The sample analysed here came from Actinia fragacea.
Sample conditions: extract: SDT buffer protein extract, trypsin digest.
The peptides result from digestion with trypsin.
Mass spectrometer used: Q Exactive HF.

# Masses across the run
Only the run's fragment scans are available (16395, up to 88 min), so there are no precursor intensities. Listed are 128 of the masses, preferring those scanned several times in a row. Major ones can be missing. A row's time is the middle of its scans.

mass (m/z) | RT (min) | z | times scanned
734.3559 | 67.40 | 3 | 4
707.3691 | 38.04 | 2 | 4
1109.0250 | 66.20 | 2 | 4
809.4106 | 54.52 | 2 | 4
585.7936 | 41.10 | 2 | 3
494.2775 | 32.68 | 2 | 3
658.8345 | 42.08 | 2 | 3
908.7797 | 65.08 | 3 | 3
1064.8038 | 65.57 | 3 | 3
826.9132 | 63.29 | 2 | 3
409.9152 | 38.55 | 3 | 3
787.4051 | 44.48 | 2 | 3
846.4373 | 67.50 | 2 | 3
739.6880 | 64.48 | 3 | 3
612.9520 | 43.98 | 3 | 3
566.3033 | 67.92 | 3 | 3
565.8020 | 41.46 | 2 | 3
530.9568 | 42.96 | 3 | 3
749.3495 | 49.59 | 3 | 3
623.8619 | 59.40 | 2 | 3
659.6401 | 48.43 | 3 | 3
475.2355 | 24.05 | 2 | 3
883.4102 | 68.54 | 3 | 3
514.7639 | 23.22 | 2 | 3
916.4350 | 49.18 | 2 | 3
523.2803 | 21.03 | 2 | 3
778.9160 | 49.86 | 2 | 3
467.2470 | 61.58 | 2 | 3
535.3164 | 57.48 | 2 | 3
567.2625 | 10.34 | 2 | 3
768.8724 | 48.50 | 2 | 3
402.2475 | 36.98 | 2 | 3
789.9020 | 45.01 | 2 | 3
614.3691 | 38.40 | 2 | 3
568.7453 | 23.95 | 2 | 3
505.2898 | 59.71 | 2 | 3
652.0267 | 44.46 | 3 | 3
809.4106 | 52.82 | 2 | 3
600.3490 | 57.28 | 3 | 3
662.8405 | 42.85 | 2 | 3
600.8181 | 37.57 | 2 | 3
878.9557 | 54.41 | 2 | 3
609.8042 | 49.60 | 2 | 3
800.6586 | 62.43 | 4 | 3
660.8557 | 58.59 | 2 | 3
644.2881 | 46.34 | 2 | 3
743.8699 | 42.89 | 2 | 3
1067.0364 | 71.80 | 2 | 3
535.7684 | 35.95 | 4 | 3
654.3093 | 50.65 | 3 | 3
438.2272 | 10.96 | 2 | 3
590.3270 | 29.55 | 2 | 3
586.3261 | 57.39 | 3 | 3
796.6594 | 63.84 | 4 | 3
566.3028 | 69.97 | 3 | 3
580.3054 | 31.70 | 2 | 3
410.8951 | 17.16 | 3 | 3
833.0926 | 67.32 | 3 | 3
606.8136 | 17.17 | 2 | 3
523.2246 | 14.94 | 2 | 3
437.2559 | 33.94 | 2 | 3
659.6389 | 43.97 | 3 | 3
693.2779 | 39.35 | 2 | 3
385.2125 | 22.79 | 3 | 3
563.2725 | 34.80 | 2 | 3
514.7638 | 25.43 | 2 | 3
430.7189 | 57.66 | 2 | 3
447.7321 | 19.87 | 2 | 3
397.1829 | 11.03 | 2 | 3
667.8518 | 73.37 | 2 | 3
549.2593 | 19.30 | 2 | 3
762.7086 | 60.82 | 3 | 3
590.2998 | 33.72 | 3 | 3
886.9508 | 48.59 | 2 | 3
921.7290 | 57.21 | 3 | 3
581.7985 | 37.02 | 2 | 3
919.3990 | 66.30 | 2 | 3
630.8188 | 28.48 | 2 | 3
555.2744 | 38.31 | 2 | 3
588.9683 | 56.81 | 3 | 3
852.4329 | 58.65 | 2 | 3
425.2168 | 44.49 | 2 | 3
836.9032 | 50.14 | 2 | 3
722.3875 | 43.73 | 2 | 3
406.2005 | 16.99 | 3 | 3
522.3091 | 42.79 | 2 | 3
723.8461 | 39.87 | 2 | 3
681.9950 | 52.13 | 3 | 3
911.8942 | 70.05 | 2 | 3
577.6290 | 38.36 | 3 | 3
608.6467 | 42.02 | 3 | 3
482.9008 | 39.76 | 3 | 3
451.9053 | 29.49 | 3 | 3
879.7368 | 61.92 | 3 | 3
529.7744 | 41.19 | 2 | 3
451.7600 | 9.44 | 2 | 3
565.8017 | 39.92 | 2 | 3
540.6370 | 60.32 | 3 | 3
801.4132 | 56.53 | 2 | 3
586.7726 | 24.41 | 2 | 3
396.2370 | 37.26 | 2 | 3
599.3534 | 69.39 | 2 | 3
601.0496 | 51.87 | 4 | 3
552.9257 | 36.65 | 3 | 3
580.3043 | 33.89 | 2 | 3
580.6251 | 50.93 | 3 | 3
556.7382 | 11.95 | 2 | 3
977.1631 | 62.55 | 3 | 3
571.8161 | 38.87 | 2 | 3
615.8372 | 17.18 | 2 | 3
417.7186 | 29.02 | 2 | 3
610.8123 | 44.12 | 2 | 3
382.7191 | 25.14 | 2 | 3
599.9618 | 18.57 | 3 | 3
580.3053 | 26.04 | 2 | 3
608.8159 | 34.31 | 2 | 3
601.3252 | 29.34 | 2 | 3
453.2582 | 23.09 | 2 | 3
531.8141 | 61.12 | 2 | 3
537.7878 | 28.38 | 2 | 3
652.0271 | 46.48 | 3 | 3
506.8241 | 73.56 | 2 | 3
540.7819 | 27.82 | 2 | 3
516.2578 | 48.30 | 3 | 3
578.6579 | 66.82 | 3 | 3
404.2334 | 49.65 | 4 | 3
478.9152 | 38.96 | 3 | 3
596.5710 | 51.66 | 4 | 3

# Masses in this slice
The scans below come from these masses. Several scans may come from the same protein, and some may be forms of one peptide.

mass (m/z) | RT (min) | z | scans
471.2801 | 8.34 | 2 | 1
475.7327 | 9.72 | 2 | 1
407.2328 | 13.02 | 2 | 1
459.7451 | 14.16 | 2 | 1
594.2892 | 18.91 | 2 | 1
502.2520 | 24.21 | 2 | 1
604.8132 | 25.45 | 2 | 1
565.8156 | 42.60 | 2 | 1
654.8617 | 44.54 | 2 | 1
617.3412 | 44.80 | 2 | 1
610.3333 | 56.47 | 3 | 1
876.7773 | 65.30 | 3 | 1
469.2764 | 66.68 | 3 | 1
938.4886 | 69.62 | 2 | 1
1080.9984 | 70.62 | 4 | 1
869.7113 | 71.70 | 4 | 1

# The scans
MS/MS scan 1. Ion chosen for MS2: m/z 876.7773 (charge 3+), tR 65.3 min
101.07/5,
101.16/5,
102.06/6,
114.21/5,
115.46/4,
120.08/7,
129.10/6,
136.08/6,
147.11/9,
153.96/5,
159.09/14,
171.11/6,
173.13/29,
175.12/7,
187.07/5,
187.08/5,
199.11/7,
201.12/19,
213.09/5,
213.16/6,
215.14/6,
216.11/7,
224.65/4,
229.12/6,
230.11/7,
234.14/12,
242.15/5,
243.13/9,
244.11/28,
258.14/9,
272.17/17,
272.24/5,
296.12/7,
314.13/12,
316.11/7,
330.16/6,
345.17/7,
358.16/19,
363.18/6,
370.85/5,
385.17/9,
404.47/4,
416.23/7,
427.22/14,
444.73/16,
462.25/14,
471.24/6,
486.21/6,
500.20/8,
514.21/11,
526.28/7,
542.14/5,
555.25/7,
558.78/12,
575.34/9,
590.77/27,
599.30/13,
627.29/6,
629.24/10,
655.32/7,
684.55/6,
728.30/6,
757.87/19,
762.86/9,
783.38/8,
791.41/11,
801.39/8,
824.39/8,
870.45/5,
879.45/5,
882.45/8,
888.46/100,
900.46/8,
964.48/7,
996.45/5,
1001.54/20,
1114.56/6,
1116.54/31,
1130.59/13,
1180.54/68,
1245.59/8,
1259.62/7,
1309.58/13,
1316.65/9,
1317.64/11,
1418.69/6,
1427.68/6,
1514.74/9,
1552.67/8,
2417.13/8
Explained peaks: {"y1": 147.11, "y2": 234.14, "y3": 363.18, "y4": 462.25, "y5": 575.34, "y7": 791.41, "y8": 888.46, "y8^2+": 444.73, "y9": 1001.54, "y10": 1130.59, "y11": 1259.62, "y12": 1316.65, "y14": 1514.74, "y14^2+": 757.87, "b2": 243.13, "b3": 358.16, "b4": 471.24, "b5": 599.30, "b7": 801.39, "b8": 900.46, "b10": 1114.56, "y1-H2O": 129.10, "y3-H2O": 345.17, "y8-H2O": 870.45, "b7-H2O": 783.38, "b8-H2O": 882.45, "a2": 215.14, "a3": 330.16, "int DPT-H2O": 296.12, "int DPT": 314.13, "int GEE": 316.11, "int PTGE": 385.17, "int ELPS": 427.22, "int PTGEE": 514.21, "int PSEIV": 526.28, "int PTGEEL": 627.29, "int PSEIVE": 655.32, "imm Q": 101.07, "imm E": 102.06, "y12 M+1": 1317.64}
Putative IDs: {"IEDLQTTVVDPTGEELPSEIVESK": "secure, 99%"}

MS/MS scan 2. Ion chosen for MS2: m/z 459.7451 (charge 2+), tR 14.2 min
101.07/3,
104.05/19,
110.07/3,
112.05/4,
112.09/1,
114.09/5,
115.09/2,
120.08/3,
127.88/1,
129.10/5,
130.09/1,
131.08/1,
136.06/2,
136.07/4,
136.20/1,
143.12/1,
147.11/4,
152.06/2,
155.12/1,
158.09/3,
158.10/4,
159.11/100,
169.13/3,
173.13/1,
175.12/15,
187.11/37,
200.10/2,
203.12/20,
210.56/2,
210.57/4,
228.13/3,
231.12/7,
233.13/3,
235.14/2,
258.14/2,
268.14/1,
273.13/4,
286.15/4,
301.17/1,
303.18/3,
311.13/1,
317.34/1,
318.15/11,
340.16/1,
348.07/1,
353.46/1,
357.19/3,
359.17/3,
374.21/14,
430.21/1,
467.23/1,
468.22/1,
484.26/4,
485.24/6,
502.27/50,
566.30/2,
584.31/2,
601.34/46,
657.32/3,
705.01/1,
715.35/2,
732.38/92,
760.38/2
Explained peaks: {"y1": 175.12, "y2": 303.18, "y3": 374.21, "y4": 502.27, "y5": 601.34, "y5^2+": 301.17, "y6": 732.38, "b2": 187.11, "b3": 318.15, "y1-NH3": 158.09, "y2-NH3": 286.15, "y3-NH3": 357.19, "y4-H2O": 484.26, "y4-NH3": 485.24, "y5-NH3": 584.31, "y6-NH3": 715.35, "a2": 159.11, "int QA": 200.10, "int VM-CO": 203.12, "int VQ": 228.13, "int VM": 231.12, "int MVQ": 359.17, "int MVQA": 430.21, "imm Q": 101.07, "imm M": 104.05, "imm R-NH3": 112.09}
Putative IDs: {"SVMVQAQR": "secure, 99%"}

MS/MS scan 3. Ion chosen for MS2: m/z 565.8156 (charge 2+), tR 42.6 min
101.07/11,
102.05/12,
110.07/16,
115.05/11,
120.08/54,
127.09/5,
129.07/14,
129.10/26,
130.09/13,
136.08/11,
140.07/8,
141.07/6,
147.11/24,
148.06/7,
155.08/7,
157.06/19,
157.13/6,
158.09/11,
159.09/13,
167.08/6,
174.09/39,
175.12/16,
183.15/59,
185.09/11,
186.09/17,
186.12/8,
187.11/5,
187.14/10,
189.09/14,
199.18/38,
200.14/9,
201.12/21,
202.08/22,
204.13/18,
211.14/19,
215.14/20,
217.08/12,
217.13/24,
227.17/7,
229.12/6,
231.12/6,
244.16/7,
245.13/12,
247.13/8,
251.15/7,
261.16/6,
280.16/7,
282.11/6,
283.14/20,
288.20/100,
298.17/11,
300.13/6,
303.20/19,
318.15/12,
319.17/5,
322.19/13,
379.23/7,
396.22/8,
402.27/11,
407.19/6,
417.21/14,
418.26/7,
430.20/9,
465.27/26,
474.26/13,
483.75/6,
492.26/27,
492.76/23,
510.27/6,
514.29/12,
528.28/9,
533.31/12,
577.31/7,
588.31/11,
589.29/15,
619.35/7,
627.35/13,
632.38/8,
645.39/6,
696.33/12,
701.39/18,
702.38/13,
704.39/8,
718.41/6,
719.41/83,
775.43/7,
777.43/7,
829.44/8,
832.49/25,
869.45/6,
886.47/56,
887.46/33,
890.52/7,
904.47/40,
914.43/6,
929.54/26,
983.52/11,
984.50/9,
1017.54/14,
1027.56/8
Explained peaks: {"y1": 147.11, "y2": 204.13, "y3": 303.20, "y4": 402.27, "y5": 533.31, "y6": 632.38, "y7": 719.41, "y8": 832.49, "y9": 929.54, "y9^2+": 465.27, "b2": 202.08, "b10": 984.50, "y1-H2O": 129.10, "y1-NH3": 130.09, "y2-H2O": 186.12, "y2-NH3": 187.11, "y7-H2O": 701.39, "y7-NH3": 702.38, "b3-NH3": 282.11, "a2": 174.09, "int SPI-H2O": 280.16, "int SPI": 298.17, "int SVM": 318.15, "int SVMV": 417.21, "int PISVM": 528.28, "int PISVMV": 627.35}
Putative IDs: {"NSPISVMVVGK": "secure, 99%"}
Probably co-isolated: FPGQLNADLR (2+), giving y1 175.12, b2 245.13, y2 288.20, b4 430.20, y4 474.26, y5 588.31, y7 829.44, y8 886.47, y9 983.52

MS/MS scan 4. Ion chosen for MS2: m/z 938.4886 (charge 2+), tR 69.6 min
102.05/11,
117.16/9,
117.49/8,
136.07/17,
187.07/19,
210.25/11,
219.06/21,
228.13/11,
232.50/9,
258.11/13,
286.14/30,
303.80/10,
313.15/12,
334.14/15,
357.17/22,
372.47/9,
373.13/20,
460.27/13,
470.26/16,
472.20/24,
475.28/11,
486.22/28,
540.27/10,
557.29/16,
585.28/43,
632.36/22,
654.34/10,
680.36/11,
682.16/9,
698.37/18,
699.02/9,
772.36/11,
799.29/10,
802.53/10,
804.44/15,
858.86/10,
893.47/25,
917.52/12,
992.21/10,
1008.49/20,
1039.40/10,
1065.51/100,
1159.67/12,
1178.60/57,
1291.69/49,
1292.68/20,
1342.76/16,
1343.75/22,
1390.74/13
Explained peaks: {"y4": 460.27, "y6": 632.36, "y9": 893.47, "y10": 1008.49, "y11": 1065.51, "y12": 1178.60, "y13": 1291.69, "y14": 1390.74, "b4": 357.17, "b5": 486.22, "b6": 585.28, "b7": 698.37, "b7-H2O": 680.36, "a6": 557.29, "int DA": 187.07, "int AGE": 258.11, "int GEV": 286.14, "int DAGE": 373.13, "imm E": 102.05}
Putative IDs: {"LDAGEVIIGDGGFTAALEK": "secure, 98%"}

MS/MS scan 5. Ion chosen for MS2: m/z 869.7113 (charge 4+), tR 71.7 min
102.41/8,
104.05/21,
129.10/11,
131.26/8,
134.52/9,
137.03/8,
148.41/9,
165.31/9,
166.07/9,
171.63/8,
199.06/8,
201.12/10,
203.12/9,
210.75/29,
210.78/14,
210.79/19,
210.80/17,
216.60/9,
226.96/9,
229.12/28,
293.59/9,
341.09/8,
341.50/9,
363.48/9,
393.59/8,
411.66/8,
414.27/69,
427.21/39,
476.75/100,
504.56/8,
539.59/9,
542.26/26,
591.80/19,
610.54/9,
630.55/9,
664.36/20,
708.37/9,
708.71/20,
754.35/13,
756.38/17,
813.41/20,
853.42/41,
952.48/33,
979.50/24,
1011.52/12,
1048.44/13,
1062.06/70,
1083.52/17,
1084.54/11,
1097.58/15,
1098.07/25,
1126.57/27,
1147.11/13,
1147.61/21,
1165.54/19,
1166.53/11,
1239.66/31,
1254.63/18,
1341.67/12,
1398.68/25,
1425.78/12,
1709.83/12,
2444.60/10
Explained peaks: {"y4": 414.27, "y12": 1239.66, "y21^2+": 1062.06, "y21^3+": 708.37, "y22^2+": 1097.58, "y23^2+": 1147.11, "b7": 754.35, "b8": 853.42, "b8^2+": 427.21, "b9": 952.48, "b9^2+": 476.75, "b10": 1083.52, "b10^2+": 542.26, "b11^2+": 591.80, "y1-H2O": 129.10, "int VE-CO": 201.12, "int VE": 229.12, "imm M": 104.05, "y21^3+ M+1": 708.71, "y23^2+ M+1": 1147.61}
Putative IDs: {"HVEGSPFVVMVVAPESSNAIGKPC(+57.02)GVGLEIPGLK as its M+1 isotope": "probable, 90%"}

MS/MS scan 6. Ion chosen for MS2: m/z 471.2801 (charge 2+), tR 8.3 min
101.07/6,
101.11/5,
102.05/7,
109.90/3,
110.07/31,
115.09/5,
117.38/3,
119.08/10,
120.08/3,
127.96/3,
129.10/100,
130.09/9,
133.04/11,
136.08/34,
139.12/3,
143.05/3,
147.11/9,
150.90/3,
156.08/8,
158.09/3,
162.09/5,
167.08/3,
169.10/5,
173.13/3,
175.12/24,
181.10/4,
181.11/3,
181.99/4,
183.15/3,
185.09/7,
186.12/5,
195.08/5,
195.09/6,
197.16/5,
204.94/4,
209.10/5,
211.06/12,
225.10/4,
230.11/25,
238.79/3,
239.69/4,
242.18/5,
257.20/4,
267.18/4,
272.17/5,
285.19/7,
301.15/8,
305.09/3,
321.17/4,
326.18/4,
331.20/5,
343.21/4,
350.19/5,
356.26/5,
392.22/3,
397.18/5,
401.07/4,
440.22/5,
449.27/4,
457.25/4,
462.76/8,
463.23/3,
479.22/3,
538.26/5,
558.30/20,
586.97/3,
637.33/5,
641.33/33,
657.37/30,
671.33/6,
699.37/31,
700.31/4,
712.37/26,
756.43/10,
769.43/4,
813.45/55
Explained peaks: {"y1": 175.12, "y3": 343.21, "y5": 558.30, "y6": 657.37, "y7": 756.43, "y8": 813.45, "b2": 186.12, "b3": 285.19, "y1-NH3": 158.09, "y3-NH3": 326.18, "b2-NH3": 169.10, "b3-H2O": 267.18, "a1": 101.11, "a3": 257.20, "parent-NH3^2+": 462.76}
Putative IDs: {"KGVVNTPAR": "probable, 95%"}

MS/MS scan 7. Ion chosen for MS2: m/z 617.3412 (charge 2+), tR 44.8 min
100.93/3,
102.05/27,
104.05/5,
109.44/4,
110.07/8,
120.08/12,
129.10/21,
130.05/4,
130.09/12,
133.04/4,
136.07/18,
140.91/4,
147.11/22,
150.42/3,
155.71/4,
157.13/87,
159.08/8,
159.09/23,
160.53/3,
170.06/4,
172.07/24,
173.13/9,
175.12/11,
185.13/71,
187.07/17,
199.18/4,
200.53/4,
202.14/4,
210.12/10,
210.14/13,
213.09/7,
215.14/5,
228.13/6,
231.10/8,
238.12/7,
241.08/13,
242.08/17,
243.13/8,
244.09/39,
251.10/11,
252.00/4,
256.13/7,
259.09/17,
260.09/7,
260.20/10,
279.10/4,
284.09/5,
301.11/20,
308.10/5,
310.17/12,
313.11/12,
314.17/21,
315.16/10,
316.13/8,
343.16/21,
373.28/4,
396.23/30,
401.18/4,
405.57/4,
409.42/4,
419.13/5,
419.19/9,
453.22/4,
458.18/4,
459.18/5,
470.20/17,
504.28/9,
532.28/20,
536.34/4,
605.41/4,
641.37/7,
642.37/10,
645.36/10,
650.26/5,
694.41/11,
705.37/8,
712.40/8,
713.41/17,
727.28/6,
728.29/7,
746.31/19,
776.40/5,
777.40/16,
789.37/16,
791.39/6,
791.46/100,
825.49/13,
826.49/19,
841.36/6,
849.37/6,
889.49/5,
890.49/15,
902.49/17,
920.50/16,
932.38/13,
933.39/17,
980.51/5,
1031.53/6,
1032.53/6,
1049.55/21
Explained peaks: {"y1": 147.11, "y2": 260.20, "y3": 373.28, "y4": 536.34, "y6": 694.41, "y7": 791.46, "y7^2+": 396.23, "y8": 920.50, "y9": 1049.55, "b2": 185.13, "b3": 314.17, "y1-H2O": 129.10, "y1-NH3": 130.09, "y8-H2O": 902.49, "y9-H2O": 1031.53, "a2": 157.13, "int PGT-H2O": 238.12, "int PGT": 256.13, "int PGTY": 419.19, "int PGTYI": 532.28, "int PGTYIL": 645.36, "imm E": 102.05, "imm Y": 136.07, "y9-H2O M+1": 1032.53}
Putative IDs: {"ALEEPGTYILK": "secure, 99%"}

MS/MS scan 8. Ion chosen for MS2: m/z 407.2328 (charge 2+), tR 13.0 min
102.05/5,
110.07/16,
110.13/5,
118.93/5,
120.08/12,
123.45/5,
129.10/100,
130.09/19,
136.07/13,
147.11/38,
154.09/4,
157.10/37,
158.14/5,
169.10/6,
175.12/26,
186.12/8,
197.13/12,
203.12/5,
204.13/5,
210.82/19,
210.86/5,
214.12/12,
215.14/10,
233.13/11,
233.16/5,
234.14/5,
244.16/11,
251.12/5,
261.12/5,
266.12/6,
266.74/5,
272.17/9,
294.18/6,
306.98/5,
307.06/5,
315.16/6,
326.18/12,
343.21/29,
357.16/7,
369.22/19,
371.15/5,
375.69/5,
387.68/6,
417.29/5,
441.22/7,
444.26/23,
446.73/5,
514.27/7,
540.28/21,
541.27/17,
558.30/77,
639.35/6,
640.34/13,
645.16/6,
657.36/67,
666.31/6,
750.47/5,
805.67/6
Against scan 6, the neutral mass is about 128.09 Da lighter. Recurring here: scan 6's y1, y3, y5 and y6. Moved by the same mass: scan 6's b3 to 157.10 (b2 here).
Explained peaks: {"y1": 175.12, "y3": 343.21, "y4": 444.26, "y5": 558.30, "y6": 657.36, "b2": 157.10, "y3-NH3": 326.18, "y4-NH3^2+": 214.12, "y5-H2O": 540.28, "y5-NH3": 541.27, "y6-NH3": 640.34, "a2": 129.10, "int PA": 169.10, "int VNT": 315.16}
Putative IDs: {"GVVNTPAR": "secure, 99%"}

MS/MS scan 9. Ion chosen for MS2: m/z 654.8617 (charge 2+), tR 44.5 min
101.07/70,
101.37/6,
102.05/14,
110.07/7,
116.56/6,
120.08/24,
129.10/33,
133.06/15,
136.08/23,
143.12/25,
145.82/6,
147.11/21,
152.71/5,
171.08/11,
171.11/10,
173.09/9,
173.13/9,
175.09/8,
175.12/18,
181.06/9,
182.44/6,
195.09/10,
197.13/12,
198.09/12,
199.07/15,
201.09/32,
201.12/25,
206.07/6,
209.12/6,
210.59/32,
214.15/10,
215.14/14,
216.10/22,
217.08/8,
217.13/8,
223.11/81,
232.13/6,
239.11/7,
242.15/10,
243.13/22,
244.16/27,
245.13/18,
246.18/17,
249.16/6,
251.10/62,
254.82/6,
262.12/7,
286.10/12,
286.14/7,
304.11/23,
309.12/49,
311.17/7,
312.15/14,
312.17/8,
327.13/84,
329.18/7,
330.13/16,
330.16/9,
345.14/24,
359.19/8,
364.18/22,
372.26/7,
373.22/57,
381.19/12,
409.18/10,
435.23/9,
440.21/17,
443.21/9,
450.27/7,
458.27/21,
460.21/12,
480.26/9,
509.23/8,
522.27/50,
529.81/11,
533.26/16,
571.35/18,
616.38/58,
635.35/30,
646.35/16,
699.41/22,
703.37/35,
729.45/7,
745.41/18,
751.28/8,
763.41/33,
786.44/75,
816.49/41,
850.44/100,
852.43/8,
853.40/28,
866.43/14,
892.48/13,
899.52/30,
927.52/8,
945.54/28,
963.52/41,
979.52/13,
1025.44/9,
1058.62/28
Explained peaks: {"y1": 147.11, "y2": 244.16, "y3": 372.26, "y5": 616.38, "y6": 729.45, "y7": 816.49, "y8": 945.54, "y9": 1058.62, "y9^2+": 529.81, "b2": 251.10, "b3": 364.18, "y1-H2O": 129.10, "y8-H2O": 927.52, "a2": 223.11, "parent-NH3^2+": 646.35, "int LES-H2O": 312.15, "int LES": 330.16, "int PFK": 373.22, "imm E": 102.05, "imm F": 120.08, "imm Y": 136.08}
Putative IDs: {"SYLESLPFKPK": "secure, 99%"}
Probably co-isolated: ESQLSQISM(+15.99)LR (2+), giving y1 175.12, b2 217.08, b3 345.14, y3 435.23, y4 522.27, y5 635.35, y6 763.41, y7 850.44, y8 963.52

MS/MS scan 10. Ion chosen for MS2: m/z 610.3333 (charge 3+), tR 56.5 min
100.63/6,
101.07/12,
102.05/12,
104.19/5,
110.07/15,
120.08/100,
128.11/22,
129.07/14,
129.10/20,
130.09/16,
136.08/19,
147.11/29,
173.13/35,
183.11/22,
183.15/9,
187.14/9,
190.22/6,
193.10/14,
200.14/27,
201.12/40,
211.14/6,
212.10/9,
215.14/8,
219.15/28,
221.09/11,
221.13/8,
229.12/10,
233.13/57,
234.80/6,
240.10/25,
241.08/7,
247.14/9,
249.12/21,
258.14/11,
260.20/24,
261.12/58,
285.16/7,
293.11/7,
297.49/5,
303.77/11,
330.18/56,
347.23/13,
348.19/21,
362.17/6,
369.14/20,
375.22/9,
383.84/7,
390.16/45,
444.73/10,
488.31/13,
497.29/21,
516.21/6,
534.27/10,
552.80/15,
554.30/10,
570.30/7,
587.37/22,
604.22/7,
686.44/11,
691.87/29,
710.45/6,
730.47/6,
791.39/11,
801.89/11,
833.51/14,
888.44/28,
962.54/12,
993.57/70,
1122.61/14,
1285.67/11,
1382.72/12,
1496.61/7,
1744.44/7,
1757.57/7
Explained peaks: {"y1": 147.11, "y2": 260.20, "y3": 347.23, "y6": 710.45, "y9": 993.57, "y9^2+": 497.29, "y10": 1122.61, "y11": 1285.67, "y12": 1382.72, "y12^2+": 691.87, "b2": 201.12, "b3": 348.19, "y1-H2O": 129.10, "y1-NH3": 130.09, "y10-H2O^2+": 552.80, "b2-H2O": 183.11, "b3-H2O": 330.18, "a2": 173.13, "int FV-CO": 219.15, "int TF-CO": 221.13, "int PY-CO": 233.13, "int FV": 247.14, "int TF": 249.12, "int PY": 261.12, "int YE": 293.11, "int PYE": 390.16, "int PGEHL": 534.27, "imm E": 102.05, "imm H": 110.07, "imm F": 120.08, "imm Y": 136.08}
Putative IDs: {"VTFVPYEPGEHLISIK": "secure, 99%"}

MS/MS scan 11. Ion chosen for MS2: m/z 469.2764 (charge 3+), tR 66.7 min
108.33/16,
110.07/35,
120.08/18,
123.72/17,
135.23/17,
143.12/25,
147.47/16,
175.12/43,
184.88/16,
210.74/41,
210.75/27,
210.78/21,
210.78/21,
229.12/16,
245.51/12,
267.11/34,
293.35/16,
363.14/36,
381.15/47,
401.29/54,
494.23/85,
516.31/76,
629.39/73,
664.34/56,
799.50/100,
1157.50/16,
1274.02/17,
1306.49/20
Explained peaks: {"y1": 175.12, "y3": 401.29, "y4": 516.31, "y5": 629.39, "y7": 799.50, "b2": 267.11, "b3": 381.15, "b4": 494.23, "b6": 664.34, "b3-H2O": 363.14, "int LD": 229.12, "imm H": 110.07}
Putative IDs: {"HENIIGILDIIR": "secure, 99%"}

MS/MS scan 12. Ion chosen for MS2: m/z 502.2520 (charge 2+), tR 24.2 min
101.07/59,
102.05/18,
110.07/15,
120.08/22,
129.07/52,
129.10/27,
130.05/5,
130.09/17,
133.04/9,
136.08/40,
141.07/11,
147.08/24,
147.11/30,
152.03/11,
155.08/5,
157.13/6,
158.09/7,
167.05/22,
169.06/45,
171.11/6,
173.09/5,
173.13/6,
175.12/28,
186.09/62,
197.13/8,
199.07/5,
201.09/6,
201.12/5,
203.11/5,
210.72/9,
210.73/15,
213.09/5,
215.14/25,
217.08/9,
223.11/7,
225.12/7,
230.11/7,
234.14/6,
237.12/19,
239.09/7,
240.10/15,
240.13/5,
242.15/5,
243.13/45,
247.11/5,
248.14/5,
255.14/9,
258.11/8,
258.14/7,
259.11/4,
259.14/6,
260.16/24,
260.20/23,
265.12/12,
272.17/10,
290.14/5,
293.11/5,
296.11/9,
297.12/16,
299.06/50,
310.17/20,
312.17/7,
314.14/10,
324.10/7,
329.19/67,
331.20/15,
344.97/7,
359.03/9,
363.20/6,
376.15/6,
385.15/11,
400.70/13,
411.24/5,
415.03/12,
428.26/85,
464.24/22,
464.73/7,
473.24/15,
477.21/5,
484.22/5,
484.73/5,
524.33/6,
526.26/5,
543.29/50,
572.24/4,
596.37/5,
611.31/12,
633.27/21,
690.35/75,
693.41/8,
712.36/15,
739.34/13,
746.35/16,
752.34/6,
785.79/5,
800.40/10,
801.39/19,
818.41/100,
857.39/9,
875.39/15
Explained peaks: {"y1": 175.12, "y2": 272.17, "y3": 329.19, "y4": 428.26, "y5": 543.29, "y6": 690.35, "y7": 818.41, "b2": 186.09, "b3": 314.14, "y2-NH3": 255.14, "y3-NH3": 312.17, "y5-NH3": 526.26, "y7-H2O": 800.40, "y7-NH3": 801.39, "y7-H2O^2+": 400.70, "y8-H2O^2+": 464.73, "b2-NH3": 169.06, "b3-NH3": 297.12, "a2": 158.09, "imm Q": 101.07, "imm F": 120.08}
Putative IDs: {"GQQFDVGPR": "secure, 99%"}

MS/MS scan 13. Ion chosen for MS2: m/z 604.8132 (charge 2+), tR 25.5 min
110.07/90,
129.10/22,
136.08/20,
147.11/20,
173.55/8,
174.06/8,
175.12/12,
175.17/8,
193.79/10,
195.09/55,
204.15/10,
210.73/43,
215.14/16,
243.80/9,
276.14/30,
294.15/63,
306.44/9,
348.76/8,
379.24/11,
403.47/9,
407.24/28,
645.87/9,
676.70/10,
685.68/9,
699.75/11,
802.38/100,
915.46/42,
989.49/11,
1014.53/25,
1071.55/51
Explained peaks: {"y1": 175.12, "y7": 802.38, "y8": 915.46, "y9": 1014.53, "y10": 1071.55, "b2": 195.09, "b3": 294.15, "b4": 407.24, "b3-H2O": 276.14, "a4": 379.24, "imm H": 110.07}
Putative IDs: {"HGVLPGEC(+57.02)ALR": "secure, 99%"}

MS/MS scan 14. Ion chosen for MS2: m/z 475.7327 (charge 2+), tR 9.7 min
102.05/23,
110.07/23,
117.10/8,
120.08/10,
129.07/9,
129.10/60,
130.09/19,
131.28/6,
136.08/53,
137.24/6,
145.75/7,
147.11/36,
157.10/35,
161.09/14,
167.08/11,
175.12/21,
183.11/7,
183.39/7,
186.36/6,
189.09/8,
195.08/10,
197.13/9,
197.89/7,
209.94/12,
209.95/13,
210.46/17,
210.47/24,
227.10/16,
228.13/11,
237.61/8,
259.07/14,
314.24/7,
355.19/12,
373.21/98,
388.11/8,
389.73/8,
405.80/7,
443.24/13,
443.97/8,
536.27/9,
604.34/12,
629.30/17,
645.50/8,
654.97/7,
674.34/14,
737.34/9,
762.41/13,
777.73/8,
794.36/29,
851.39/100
Explained peaks: {"y1": 147.11, "y3": 373.21, "y4": 536.27, "y7": 737.34, "y8": 794.36, "y9": 851.39, "b2": 157.10, "y1-NH3": 130.09, "y3-H2O": 355.19, "a2": 129.10, "int PE": 227.10, "imm E": 102.05, "imm Y": 136.08}
Putative IDs: {"VGGGGSYPEK": "secure, 99%"}

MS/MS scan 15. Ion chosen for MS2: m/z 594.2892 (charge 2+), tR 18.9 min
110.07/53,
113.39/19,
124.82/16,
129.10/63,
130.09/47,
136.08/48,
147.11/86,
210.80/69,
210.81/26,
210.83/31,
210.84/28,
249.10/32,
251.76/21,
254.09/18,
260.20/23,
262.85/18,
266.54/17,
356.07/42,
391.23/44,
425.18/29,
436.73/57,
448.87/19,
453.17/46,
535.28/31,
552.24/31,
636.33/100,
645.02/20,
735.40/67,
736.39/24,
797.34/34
Explained peaks: {"y1": 147.11, "y3": 391.23, "y5": 535.28, "y6": 636.33, "y7": 735.40, "y8^2+": 436.73, "b4": 453.17, "b5": 552.24, "b8": 797.34, "y1-H2O": 129.10, "y1-NH3": 130.09, "a4": 425.18, "imm H": 110.07}
Putative IDs: {"ADEHVTGSPFK": "secure, 99%"}

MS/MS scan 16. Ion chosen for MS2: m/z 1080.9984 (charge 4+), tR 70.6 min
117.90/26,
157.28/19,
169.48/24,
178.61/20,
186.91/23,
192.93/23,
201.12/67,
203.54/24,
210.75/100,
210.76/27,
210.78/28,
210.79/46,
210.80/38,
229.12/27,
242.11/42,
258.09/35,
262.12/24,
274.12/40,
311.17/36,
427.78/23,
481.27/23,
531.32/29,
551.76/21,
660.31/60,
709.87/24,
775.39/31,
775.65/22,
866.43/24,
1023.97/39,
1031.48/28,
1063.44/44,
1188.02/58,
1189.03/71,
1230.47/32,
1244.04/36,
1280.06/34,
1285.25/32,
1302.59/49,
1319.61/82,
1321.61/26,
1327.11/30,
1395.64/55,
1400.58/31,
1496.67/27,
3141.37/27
Explained peaks: {"y4": 531.32, "y6": 775.39, "y11": 1319.61, "y11^2+": 660.31, "y24^2+": 1395.64, "b2": 229.12, "b10": 1031.48, "y11-NH3": 1302.59, "a2": 201.12, "int PGS": 242.11, "int PVN": 311.17, "int PVNAV": 481.27}
Putative IDs: {"EVPGSPFSVMVEAAEPVNAVGKPC(+57.02)DC(+57.02)C(+57.02)LPGQFDEDDLKR as its M+1 isotope": "uncertain, 60%", "something unlisted": "uncertain, 40%"}

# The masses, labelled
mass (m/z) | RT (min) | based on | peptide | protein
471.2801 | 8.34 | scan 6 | KGVVNTPAR | Filamin-A-like (A0A6P8IWE9)
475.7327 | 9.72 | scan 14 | VGGGGSYPEK | Filamin-A-like (A0A6P8IWE9)
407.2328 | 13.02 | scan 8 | GVVNTPAR | Filamin-A-like (A0A6P8IWE9)
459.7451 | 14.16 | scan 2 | SVMVQAQR | Filamin-A-like (A0A6P8IWE9)
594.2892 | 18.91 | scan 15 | ADEHVTGSPFK | Filamin-A-like (A0A6P8IWE9)
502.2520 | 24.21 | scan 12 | GQQFDVGPR | Mitogen-activated protein kinase (A0A6P8H7T1)
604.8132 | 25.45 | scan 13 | HGVLPGEC(+57.02)ALR | Betaine--homocysteine S-methyltransferase 1-like (A0A6P8HTN5)
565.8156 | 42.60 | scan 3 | NSPISVMVVGK | Filamin-A-like (A0A6P8IWE9)
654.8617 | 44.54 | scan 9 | SYLESLPFKPK | Mitogen-activated protein kinase (A0A6P8H7T1)
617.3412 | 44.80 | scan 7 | ALEEPGTYILK | Filamin-A-like (A0A6P8IWE9)
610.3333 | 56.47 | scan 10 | VTFVPYEPGEHLISIK | Filamin-A-like (A0A6P8IWE9)
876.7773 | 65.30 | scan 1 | IEDLQTTVVDPTGEELPSEIVESK | Filamin-A-like (A0A6P8IWE9)
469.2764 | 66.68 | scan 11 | HENIIGILDIIR | Mitogen-activated protein kinase (A0A6P8H7T1)
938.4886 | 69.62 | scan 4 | LDAGEVIIGDGGFTAALEK | Betaine--homocysteine S-methyltransferase 1-like (A0A6P8HTN5)
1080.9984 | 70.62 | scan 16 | EVPGSPFSVMVEAAEPVNAVGKPC(+57.02)DC(+57.02)C(+57.02)LPGQFDEDDLKR as its M+1 isotope (uncertain) | Filamin-A-like (A0A6P8IWE9), if the peptide is right
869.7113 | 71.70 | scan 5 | HVEGSPFVVMVVAPESSNAIGKPC(+57.02)GVGLEIPGLK as its M+1 isotope | Filamin-A-like (A0A6P8IWE9)

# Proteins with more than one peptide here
- Scans 1, 2, 3, 5, 6, 7, 8, 10, 14 and 15: 10 peptides of Filamin-A-like (LOC116305872, A0A6P8IWE9, Actinia tenebrosa). These scans cover residues 1765-1780, 1792-1799, 2053-2063, 2229-2262, 2347-2355, 2409-2419, 2475-2498, 2725-2734 and 2896-2906 of its 2923 residues. Scan 16 may belong here too.
- Scans 4 and 13: 2 peptides of Betaine--homocysteine S-methyltransferase 1-like (LOC116295943, A0A6P8HTN5, Actinia tenebrosa). These scans cover residues 22-40 and 198-208 of its 380 residues.
- Scans 9, 11 and 12: 3 peptides of Mitogen-activated protein kinase (LOC116289672, A0A6P8H7T1, Actinia tenebrosa). These scans cover residues 16-24, 80-91 and 262-272 of its 362 residues.